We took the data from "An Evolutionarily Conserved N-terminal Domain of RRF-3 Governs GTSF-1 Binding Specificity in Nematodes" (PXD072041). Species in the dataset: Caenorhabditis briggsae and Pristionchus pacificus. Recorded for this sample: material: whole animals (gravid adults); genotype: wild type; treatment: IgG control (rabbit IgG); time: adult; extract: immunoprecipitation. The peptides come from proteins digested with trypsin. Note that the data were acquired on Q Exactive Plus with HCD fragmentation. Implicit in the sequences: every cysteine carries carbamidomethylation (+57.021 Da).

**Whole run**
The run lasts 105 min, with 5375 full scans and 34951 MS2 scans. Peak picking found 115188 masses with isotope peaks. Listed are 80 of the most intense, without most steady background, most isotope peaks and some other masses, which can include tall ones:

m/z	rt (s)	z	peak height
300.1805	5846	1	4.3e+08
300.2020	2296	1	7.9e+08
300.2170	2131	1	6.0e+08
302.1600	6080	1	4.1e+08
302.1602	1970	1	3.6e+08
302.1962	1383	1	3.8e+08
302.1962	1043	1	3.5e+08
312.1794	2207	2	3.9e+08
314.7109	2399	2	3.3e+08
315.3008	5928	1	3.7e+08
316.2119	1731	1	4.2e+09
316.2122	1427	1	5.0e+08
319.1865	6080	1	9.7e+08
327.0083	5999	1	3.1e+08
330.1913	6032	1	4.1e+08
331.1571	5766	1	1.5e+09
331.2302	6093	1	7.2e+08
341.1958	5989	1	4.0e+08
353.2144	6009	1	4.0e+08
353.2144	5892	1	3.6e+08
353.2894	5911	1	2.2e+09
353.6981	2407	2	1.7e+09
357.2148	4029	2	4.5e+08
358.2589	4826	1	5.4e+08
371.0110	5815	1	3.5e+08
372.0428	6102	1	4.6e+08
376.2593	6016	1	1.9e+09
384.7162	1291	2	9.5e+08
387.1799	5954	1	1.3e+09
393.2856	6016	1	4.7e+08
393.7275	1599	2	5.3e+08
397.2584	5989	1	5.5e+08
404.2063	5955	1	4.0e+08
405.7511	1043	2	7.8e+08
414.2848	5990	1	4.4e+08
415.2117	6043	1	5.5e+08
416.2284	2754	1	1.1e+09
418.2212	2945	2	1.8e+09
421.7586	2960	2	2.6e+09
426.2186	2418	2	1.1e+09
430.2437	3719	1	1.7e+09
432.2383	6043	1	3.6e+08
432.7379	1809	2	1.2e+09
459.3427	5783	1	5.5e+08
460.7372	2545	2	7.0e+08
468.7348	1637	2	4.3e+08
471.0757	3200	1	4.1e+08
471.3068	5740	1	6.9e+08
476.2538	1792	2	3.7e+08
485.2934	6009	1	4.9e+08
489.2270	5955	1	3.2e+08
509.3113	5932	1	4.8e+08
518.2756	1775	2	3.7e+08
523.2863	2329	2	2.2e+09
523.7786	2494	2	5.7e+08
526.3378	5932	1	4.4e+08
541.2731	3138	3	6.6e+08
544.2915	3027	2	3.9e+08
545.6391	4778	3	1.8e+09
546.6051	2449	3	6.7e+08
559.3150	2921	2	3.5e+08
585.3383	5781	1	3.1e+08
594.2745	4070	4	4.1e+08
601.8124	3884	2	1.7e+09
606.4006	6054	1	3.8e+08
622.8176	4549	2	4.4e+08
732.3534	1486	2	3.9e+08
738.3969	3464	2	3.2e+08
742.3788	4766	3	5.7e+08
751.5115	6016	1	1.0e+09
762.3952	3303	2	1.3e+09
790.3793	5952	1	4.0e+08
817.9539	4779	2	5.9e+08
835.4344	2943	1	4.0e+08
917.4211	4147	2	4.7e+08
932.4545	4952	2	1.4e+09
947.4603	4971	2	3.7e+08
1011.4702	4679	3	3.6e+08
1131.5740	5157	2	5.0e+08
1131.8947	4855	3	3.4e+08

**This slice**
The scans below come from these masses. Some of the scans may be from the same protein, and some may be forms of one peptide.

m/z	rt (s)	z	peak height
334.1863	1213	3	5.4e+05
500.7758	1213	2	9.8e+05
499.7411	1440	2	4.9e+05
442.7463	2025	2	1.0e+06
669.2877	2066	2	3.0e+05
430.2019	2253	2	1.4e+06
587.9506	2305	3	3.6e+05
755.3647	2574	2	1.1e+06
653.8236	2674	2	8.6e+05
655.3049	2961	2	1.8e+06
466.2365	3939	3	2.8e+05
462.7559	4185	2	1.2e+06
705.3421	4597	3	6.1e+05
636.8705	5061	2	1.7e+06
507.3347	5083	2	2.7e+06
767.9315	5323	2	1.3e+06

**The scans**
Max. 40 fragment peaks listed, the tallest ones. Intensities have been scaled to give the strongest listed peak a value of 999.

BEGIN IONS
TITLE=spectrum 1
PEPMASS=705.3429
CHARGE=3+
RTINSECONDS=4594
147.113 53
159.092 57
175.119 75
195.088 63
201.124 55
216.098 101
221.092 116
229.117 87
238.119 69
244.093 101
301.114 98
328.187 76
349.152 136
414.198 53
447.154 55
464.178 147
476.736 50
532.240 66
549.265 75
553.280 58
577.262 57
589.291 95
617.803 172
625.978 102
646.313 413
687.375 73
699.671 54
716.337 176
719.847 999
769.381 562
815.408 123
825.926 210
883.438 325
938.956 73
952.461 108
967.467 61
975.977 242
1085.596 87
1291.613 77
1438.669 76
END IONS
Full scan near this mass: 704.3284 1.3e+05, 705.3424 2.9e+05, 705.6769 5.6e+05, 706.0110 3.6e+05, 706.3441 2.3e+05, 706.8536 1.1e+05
Peak identities: 175.119 (y1), 716.337 (y5), 815.408 (y6), 952.461 (y7), 476.736 (y7++), 589.291 (y9++), 617.803 (y10++), 1291.613 (y11), 646.313 (y11++), 719.847 (y12++), 769.381 (y13++), 825.926 (y14++), 883.438 (y15++), 975.977 (y17++), 221.092 (b2), 349.152 (b3), 464.178 (b4), 577.262 (b5), 938.956 (y16-NH3++), 967.467 (y17-NH3++), 447.154 (b4-NH3), 549.265 (a5), 699.671 (p-NH3+++), 201.124 (DL-CO internal), 216.098 (NT internal), 229.117 (DL internal), 244.093 (QD internal), 301.114 (GQD internal), 328.187 (DLV internal), 414.198 (GQDL internal)
Candidate: YGQDLVFGGPQHVYNTYR (near certain)
Source protein: Carboxypeptidase (WBGene00090070, A0A2A6BFV7, Pristionchus pacificus)

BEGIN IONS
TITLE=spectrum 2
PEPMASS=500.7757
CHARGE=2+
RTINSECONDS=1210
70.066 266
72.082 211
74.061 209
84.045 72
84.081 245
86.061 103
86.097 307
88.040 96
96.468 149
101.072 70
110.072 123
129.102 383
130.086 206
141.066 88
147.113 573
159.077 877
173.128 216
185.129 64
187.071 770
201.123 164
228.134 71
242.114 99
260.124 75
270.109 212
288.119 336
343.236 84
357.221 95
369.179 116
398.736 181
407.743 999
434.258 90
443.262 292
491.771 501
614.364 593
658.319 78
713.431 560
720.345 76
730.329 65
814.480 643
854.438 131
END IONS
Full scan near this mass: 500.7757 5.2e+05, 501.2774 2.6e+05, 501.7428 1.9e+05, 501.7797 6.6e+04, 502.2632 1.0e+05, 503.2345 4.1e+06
Peak identities: 147.113 (y1), 343.236 (y3), 614.364 (y5), 713.431 (y6), 357.221 (y6++), 814.480 (y7), 407.743 (y7++), 443.262 (y8++), 187.071 (b2), 288.119 (b3), 658.319 (b6), 854.438 (b8), 129.102 (y1-H2O), 130.086 (y1-NH3), 398.736 (y7-H2O++), 434.258 (y8-H2O++), 270.109 (b3-H2O), 369.179 (b4-H2O), 88.040 (a1), 159.077 (a2), 260.124 (a3), 491.771 (p-H2O++), 173.128 (TV-CO internal), 201.123 (TV internal), 70.066 (imm. P), 72.082 (imm. V), 74.061 (imm. T), 84.081 (imm. K-NH3)
Candidate: DATVDRPVK (near certain)
Source protein: Carboxypeptidase (WBGene00090070, A0A2A6BFV7, Pristionchus pacificus)

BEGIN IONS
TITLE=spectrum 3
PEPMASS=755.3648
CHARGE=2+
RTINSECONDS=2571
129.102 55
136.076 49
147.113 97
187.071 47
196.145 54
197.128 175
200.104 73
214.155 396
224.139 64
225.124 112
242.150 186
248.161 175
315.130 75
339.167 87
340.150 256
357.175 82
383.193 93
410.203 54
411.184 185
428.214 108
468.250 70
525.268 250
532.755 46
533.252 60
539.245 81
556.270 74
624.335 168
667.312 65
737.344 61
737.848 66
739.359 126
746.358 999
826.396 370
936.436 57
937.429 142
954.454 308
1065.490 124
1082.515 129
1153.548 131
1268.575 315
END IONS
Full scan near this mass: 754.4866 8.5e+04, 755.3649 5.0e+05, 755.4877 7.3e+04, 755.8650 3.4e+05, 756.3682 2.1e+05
Peak identities: 147.113 (y1), 248.161 (y2), 468.250 (y4), 525.268 (y5), 624.335 (y6), 739.359 (y7), 826.396 (y8), 954.454 (y9), 1082.515 (y10), 1153.548 (y11), 1268.575 (y12), 242.150 (b2), 357.175 (b3), 428.214 (b4), 556.270 (b5), 129.102 (y1-H2O), 936.436 (y9-H2O), 937.429 (y9-NH3), 1065.490 (y10-NH3), 532.755 (y10-H2O++), 533.252 (y10-NH3++), 224.139 (b2-H2O), 225.124 (b2-NH3), 339.167 (b3-H2O), 340.150 (b3-NH3), 410.203 (b4-H2O), 411.184 (b4-NH3), 539.245 (b5-NH3), 667.312 (b6-NH3), 214.155 (a2), 746.358 (p-H2O++), 187.071 (DA internal), 200.104 (AQ internal), 315.130 (DAQ internal), 136.076 (imm. Y)
Candidate: QLDAQQSDVGGYTK (near certain)
Source protein: Carboxypeptidase (WBGene00090070, A0A2A6BFV7, Pristionchus pacificus)

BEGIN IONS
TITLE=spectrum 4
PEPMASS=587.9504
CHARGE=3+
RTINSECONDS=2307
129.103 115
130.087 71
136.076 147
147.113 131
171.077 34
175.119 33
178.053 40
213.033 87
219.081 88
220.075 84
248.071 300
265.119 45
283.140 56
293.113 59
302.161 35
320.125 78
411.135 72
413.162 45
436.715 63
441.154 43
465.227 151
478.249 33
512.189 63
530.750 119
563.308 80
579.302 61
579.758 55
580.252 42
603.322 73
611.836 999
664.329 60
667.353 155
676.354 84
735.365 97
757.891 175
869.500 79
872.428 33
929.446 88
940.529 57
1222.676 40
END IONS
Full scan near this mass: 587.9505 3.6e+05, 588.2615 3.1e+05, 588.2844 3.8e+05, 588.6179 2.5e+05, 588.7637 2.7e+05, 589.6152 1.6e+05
Peak identities: 147.113 (y1), 869.500 (y8), 940.529 (y9), 563.308 (y11++), 1222.676 (y12), 611.836 (y12++), 676.354 (y13++), 757.891 (y14++), 248.071 (b2), 411.135 (b3), 129.103 (y1-H2O), 130.087 (y1-NH3), 603.322 (y12-NH3++), 667.353 (y13-H2O++), 220.075 (a2), 265.119 (YE-CO internal), 283.140 (PGQ internal), 293.113 (YE internal), 136.076 (imm. Y)
Candidate: SCYEPGQAGNARPNLK (very likely)
Source protein: Carboxypeptidase (WBGene00090070, A0A2A6BFV7, Pristionchus pacificus)
Looks chimeric with: DMGHAWTTEK, charge 2, m/z 588.26; its peaks: 441.154 (b4), 478.249 (y4), 512.189 (b5), 664.329 (y5), 735.365 (y6), 872.428 (y7), 929.446 (y8)

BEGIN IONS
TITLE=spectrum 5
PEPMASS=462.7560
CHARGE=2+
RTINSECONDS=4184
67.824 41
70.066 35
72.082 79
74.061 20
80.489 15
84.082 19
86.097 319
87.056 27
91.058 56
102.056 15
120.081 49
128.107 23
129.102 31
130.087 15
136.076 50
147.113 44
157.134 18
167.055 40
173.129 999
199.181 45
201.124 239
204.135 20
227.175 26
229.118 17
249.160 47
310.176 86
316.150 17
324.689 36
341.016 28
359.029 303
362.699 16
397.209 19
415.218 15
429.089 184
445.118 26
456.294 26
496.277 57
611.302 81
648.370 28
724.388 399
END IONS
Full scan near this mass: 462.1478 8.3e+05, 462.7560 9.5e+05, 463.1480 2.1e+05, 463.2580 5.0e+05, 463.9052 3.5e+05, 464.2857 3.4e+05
Peak identities: 147.113 (y1), 310.176 (y2), 496.277 (y4), 611.302 (y5), 724.388 (y6), 362.699 (y6++), 201.124 (b2), 129.102 (y1-H2O), 130.087 (y1-NH3), 173.129 (a2), 199.181 (IL-CO internal), 227.175 (IL internal), 229.118 (LD internal), 316.150 (LDS internal), 415.218 (LDSV internal), 72.082 (imm. V), 84.082 (imm. K-NH3), 86.097 (imm. L/I), 136.076 (imm. Y)
Candidate: SILDSVYK (near certain)
Source protein: Carboxypeptidase (WBGene00090070, A0A2A6BFV7, Pristionchus pacificus)

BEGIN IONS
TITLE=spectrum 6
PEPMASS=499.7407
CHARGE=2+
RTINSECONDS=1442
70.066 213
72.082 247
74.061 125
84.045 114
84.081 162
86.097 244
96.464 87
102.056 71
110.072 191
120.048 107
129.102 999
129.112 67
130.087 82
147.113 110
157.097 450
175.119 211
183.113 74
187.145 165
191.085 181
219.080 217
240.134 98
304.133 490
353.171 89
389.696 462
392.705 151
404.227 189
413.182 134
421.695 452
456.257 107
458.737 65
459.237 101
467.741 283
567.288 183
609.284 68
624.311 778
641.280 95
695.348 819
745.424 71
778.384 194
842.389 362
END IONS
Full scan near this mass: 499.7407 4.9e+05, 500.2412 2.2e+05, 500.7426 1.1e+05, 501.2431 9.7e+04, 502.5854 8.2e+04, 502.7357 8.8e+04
Peak identities: 175.119 (y1), 404.227 (y3), 567.288 (y4), 624.311 (y5), 695.348 (y6), 842.389 (y7), 421.695 (y7++), 157.097 (b2), 304.133 (b3), 778.384 (y7-CH4SO), 389.696 (y7-CH4SO++), 413.182 (y7-NH3++), 240.134 (b3-CH4SO), 129.102 (a2), 467.741 (p-CH4SO++), 191.085 (M(+15.99)A-CO internal), 219.080 (M(+15.99)A internal), 72.082 (imm. V), 74.061 (imm. T), 84.045 (imm. Q-NH3)
Candidate: GVM(+15.99)AGYTQR (near certain)
Source protein: Carboxypeptidase (WBGene00090070, A0A2A6BFV7, Pristionchus pacificus)

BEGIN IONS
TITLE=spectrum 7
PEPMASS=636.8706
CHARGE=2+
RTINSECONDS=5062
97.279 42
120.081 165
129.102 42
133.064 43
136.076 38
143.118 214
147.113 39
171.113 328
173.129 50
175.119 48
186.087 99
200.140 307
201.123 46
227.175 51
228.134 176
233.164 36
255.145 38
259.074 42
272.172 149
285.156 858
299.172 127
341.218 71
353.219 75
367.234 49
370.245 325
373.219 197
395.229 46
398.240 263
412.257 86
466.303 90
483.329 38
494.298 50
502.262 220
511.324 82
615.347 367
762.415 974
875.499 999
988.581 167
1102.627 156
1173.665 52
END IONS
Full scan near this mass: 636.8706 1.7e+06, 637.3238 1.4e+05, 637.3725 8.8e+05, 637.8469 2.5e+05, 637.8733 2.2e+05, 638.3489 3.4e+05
Peak identities: 175.119 (y1), 272.172 (y2), 373.219 (y3), 502.262 (y4), 615.347 (y5), 762.415 (y6), 875.499 (y7), 988.581 (y8), 1102.627 (y9), 1173.665 (y10), 171.113 (b2), 285.156 (b3), 398.240 (b4), 511.324 (b5), 255.145 (y2-NH3), 299.172 (y5-H2O++), 494.298 (b5-NH3), 143.118 (a2), 370.245 (a4), 483.329 (a5), 186.087 (AN internal), 200.140 (NI-CO internal), 227.175 (IL internal), 228.134 (NI internal), 341.218 (NIL internal), 412.257 (ANIL internal), 120.081 (imm. F)
Candidate: VANILFLETPR (near certain)
Source protein: Carboxypeptidase (WBGene00090070, A0A2A6BFV7, Pristionchus pacificus)

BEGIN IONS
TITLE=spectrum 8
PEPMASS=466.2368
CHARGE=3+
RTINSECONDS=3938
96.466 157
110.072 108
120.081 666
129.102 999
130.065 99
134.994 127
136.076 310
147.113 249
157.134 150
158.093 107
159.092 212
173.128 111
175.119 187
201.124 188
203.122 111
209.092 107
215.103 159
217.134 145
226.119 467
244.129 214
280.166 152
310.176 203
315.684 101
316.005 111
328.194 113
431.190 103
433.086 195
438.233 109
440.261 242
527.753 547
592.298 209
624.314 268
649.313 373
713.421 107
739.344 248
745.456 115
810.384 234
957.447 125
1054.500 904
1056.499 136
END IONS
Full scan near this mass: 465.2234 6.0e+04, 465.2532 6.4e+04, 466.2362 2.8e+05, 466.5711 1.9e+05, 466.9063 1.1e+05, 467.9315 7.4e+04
Peak identities: 147.113 (y1), 310.176 (y2), 438.233 (y3), 624.314 (y4), 739.344 (y5), 810.384 (y6), 957.447 (y7), 1054.500 (y8), 527.753 (y8++), 649.313 (y10++), 215.103 (b2), 129.102 (y1-H2O), 244.129 (DK internal), 431.190 (PFAD internal), 120.081 (imm. F), 136.076 (imm. Y), 159.092 (imm. W)
Candidate: VDKPFADWQYK (near certain)
Source protein: Carboxypeptidase (WBGene00090070, A0A2A6BFV7, Pristionchus pacificus)

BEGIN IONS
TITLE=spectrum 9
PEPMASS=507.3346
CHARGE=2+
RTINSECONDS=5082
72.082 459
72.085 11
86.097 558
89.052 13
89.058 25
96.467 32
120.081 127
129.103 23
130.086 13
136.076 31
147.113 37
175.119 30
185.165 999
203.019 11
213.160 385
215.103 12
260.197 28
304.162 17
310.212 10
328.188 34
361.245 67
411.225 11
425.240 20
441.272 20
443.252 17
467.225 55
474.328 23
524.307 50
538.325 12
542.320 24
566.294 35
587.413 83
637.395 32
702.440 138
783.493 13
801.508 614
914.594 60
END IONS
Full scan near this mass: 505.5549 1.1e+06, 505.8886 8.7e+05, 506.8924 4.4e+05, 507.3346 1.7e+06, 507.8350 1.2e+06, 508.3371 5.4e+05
Peak identities: 147.113 (y1), 260.197 (y2), 361.245 (y3), 474.328 (y4), 587.413 (y5), 702.440 (y6), 801.508 (y7), 914.594 (y8), 213.160 (b2), 129.103 (y1-H2O), 130.086 (y1-NH3), 783.493 (y7-H2O), 185.165 (a2), 215.103 (VD internal), 328.188 (IVD internal), 441.272 (IVDL internal), 443.252 (DLLT internal), 72.082 (imm. V), 86.097 (imm. L/I)
Candidate: VIVDLLTIK (near certain)
Source protein: Carboxypeptidase (WBGene00090070, A0A2A6BFV7, Pristionchus pacificus)

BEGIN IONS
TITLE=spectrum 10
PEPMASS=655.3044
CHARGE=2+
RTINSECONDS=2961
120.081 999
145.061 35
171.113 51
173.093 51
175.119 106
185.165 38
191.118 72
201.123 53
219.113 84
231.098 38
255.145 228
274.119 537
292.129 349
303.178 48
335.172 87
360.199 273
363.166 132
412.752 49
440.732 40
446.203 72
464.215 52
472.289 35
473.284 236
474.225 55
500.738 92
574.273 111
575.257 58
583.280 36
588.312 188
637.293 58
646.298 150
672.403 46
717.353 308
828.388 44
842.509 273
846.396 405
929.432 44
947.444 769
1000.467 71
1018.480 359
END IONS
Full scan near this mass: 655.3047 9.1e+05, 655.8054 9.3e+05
Peak identities: 175.119 (y1), 303.178 (y2), 360.199 (y3), 473.284 (y4), 588.312 (y5), 717.353 (y6), 846.396 (y7), 947.444 (y8), 474.225 (y8++), 1018.480 (y9), 583.280 (y10++), 145.061 (b2), 292.129 (b3), 363.166 (b4), 464.215 (b5), 828.388 (y7-H2O), 929.432 (y8-H2O), 1000.467 (y9-H2O), 500.738 (y9-H2O++), 574.273 (y10-H2O++), 274.119 (b3-H2O), 446.203 (b5-H2O), 335.172 (a4), 646.298 (p-H2O++), 171.113 (IG internal), 173.093 (AT internal), 191.118 (FA-CO internal), 219.113 (FA internal), 231.098 (TE internal), 120.081 (imm. F)
Candidate: GSFATEEDIGQR (near certain)
Source protein: Carboxypeptidase (WBGene00090070, A0A2A6BFV7, Pristionchus pacificus)

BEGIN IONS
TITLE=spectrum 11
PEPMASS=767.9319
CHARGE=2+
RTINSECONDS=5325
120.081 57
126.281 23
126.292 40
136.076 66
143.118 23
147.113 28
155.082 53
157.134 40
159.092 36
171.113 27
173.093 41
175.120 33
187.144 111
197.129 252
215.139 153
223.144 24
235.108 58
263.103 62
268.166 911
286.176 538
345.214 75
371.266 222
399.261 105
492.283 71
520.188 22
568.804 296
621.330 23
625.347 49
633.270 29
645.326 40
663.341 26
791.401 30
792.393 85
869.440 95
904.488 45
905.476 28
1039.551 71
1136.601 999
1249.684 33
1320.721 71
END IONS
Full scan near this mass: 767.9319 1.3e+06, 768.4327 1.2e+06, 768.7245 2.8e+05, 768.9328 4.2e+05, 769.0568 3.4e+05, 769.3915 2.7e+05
Peak identities: 147.113 (y1), 345.214 (y3), 492.283 (y4), 621.330 (y5), 869.440 (y7), 1039.551 (y9), 1136.601 (y10), 568.804 (y10++), 1249.684 (y11), 625.347 (y11++), 1320.721 (y12), 215.139 (b2), 286.176 (b3), 399.261 (b4), 197.129 (b2-H2O), 268.166 (b3-H2O), 187.144 (a2), 371.266 (a4), 143.118 (GI-CO internal), 155.082 (PG internal), 171.113 (GI internal), 173.093 (TA internal), 645.326 (PGITFE internal), 120.081 (imm. F)
Candidate: ITALPGITFEFPTK (near certain)
Source protein: Carboxypeptidase (WBGene00090070, A0A2A6BFV7, Pristionchus pacificus)

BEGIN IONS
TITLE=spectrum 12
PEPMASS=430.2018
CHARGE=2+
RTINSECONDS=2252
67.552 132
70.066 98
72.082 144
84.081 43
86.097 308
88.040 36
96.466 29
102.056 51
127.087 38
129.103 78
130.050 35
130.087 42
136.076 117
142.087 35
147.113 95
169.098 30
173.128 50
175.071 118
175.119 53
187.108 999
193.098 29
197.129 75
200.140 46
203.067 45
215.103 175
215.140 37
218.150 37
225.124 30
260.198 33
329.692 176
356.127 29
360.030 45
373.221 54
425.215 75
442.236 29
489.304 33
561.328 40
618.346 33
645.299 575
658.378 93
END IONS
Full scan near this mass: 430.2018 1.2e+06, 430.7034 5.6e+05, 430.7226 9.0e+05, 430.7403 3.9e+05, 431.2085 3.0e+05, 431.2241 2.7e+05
Peak identities: 175.119 (y1), 425.215 (y3), 645.299 (y5), 215.103 (b2), 88.040 (a1), 187.108 (a2), 72.082 (imm. V), 136.076 (imm. Y)
Candidate: DVGYSYR (toss-up)
Source protein: Carboxypeptidase (WBGene00090070, A0A2A6BFV7, Pristionchus pacificus), if the peptide is right

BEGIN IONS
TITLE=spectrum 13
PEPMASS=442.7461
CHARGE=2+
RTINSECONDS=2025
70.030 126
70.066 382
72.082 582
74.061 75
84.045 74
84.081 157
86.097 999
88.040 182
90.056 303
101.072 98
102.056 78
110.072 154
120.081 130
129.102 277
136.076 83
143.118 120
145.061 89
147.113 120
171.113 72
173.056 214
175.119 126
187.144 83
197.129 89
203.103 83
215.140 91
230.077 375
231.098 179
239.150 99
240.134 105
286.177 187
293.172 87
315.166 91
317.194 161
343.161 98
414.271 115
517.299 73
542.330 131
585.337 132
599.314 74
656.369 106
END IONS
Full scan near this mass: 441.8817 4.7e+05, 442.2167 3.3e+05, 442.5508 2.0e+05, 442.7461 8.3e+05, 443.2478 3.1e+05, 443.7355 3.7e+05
Peak identities: 90.056 (y1), 286.177 (y3), 414.271 (y4), 542.330 (y5), 173.056 (b2), 230.077 (b3), 343.161 (b4), 599.314 (b6), 171.113 (y2-H2O), 88.040 (a1), 145.061 (a2), 315.166 (a4), 197.129 (PV internal), 70.066 (imm. P), 72.082 (imm. V), 84.045 (imm. Q-NH3), 84.081 (imm. K-NH3), 86.097 (imm. L/I), 101.072 (imm. Q)
Candidate: DGGLQKPVA (near certain)
Source protein: Carboxypeptidase (WBGene00090070, A0A2A6BFV7, Pristionchus pacificus)

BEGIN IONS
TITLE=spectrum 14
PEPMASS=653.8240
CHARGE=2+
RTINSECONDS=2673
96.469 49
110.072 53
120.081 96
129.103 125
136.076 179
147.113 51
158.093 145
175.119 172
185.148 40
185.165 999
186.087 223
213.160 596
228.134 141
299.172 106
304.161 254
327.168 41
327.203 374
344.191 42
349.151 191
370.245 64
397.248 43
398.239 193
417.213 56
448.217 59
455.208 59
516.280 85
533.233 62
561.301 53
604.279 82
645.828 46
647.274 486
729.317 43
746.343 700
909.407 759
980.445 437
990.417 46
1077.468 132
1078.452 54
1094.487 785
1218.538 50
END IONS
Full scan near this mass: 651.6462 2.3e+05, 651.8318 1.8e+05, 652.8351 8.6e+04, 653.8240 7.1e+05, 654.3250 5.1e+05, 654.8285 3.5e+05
Peak identities: 175.119 (y1), 304.161 (y2), 533.233 (y4), 647.274 (y5), 746.343 (y6), 909.407 (y7), 455.208 (y7++), 980.445 (y8), 1094.487 (y9), 213.160 (b2), 327.203 (b3), 398.239 (b4), 561.301 (b5), 158.093 (y1-NH3), 729.317 (y6-NH3), 1077.468 (y9-NH3), 185.165 (a2), 370.245 (a4), 186.087 (NA internal), 228.134 (LN internal), 299.172 (LNA internal), 349.151 (NAY internal), 448.217 (NAYV internal), 136.076 (imm. Y)
Candidate: VLNAYVNNDER (near certain)
Source protein: Carboxypeptidase (WBGene00090070, A0A2A6BFV7, Pristionchus pacificus)

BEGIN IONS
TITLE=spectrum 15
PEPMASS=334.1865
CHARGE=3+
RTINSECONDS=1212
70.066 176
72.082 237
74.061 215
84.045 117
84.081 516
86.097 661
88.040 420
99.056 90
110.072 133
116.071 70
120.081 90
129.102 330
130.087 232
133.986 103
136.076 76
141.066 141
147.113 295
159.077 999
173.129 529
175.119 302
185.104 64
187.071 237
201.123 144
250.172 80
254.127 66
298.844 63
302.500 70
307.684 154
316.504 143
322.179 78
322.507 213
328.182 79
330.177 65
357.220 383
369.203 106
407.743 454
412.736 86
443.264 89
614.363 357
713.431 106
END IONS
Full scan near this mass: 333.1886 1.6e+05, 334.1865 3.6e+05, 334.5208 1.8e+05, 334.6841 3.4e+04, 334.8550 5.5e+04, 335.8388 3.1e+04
Same neutral mass as scan 2, at another charge and at about the same time. Shared peaks include that scan's b2, y1, y5, y6, y6++, y7++ and y8++.
Peak identities: 147.113 (y1), 74.061 (y1++), 250.172 (y4++), 614.363 (y5), 307.684 (y5++), 713.431 (y6), 357.220 (y6++), 407.743 (y7++), 443.264 (y8++), 187.071 (b2), 129.102 (y1-H2O), 130.087 (y1-NH3), 88.040 (a1), 159.077 (a2), 328.182 (p-H2O+++), 173.129 (TV-CO internal), 201.123 (TV internal), 70.066 (imm. P), 72.082 (imm. V), 84.081 (imm. K-NH3)
Candidate: DATVDRPVK (near certain)
Source protein: Carboxypeptidase (WBGene00090070, A0A2A6BFV7, Pristionchus pacificus)

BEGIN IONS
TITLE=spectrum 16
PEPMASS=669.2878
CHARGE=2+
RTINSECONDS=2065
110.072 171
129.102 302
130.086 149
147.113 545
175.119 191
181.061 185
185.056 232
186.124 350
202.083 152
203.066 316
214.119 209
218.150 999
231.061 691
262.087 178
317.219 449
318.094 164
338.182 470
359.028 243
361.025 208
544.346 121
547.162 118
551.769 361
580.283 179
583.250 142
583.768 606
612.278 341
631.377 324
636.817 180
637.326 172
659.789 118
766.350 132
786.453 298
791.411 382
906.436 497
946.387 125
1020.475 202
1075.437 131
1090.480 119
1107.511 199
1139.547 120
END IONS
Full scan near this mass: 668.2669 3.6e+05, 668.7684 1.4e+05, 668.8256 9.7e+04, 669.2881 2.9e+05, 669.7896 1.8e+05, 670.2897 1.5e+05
Peak identities: 147.113 (y1), 218.150 (y2), 317.219 (y3), 544.346 (y5), 631.377 (y6), 791.411 (y7), 906.436 (y8), 1020.475 (y9), 1107.511 (y10), 231.061 (b2), 318.094 (b3), 547.162 (b5), 129.102 (y1-H2O), 130.086 (y1-NH3), 1090.480 (y10-NH3), 203.066 (a2), 202.083 (SN internal)
Candidate: DDSNDCSNLVAK (near certain)
Source protein: Carboxypeptidase (WBGene00090070, A0A2A6BFV7, Pristionchus pacificus)

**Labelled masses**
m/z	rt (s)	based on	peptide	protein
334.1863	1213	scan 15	DATVDRPVK	Carboxypeptidase (A0A2A6BFV7)
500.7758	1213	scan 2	DATVDRPVK	Carboxypeptidase (A0A2A6BFV7)
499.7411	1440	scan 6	GVM(+15.99)AGYTQR	Carboxypeptidase (A0A2A6BFV7)
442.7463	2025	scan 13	DGGLQKPVA	Carboxypeptidase (A0A2A6BFV7)
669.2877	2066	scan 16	DDSNDCSNLVAK	Carboxypeptidase (A0A2A6BFV7)
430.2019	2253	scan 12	DVGYSYR (uncertain)	Carboxypeptidase (A0A2A6BFV7), if the peptide is right
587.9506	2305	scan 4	SCYEPGQAGNARPNLK	Carboxypeptidase (A0A2A6BFV7)
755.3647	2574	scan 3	QLDAQQSDVGGYTK	Carboxypeptidase (A0A2A6BFV7)
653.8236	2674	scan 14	VLNAYVNNDER	Carboxypeptidase (A0A2A6BFV7)
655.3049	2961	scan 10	GSFATEEDIGQR	Carboxypeptidase (A0A2A6BFV7)
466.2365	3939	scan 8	VDKPFADWQYK	Carboxypeptidase (A0A2A6BFV7)
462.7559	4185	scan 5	SILDSVYK	Carboxypeptidase (A0A2A6BFV7)
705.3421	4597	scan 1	YGQDLVFGGPQHVYNTYR	Carboxypeptidase (A0A2A6BFV7)
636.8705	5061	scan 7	VANILFLETPR	Carboxypeptidase (A0A2A6BFV7)
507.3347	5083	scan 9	VIVDLLTIK	Carboxypeptidase (A0A2A6BFV7)
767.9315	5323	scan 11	ITALPGITFEFPTK	Carboxypeptidase (A0A2A6BFV7)

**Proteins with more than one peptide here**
- Scans 1, 2, 3, 4, 5, 6, 7, 8, 9, 10, 11, 13, 14, 15 and 16: 14 peptides of Carboxypeptidase (WBGene00090070, A0A2A6BFV7, Pristionchus pacificus). These scans cover residues 818-863, 1038-1058, 1091-1104, 1176-1186, 1403-1411, 1487-1494, 1533-1557, 1566-1574, 1894-1904 and 2088-2096 of its 2220 residues. Scan 12 may belong here too.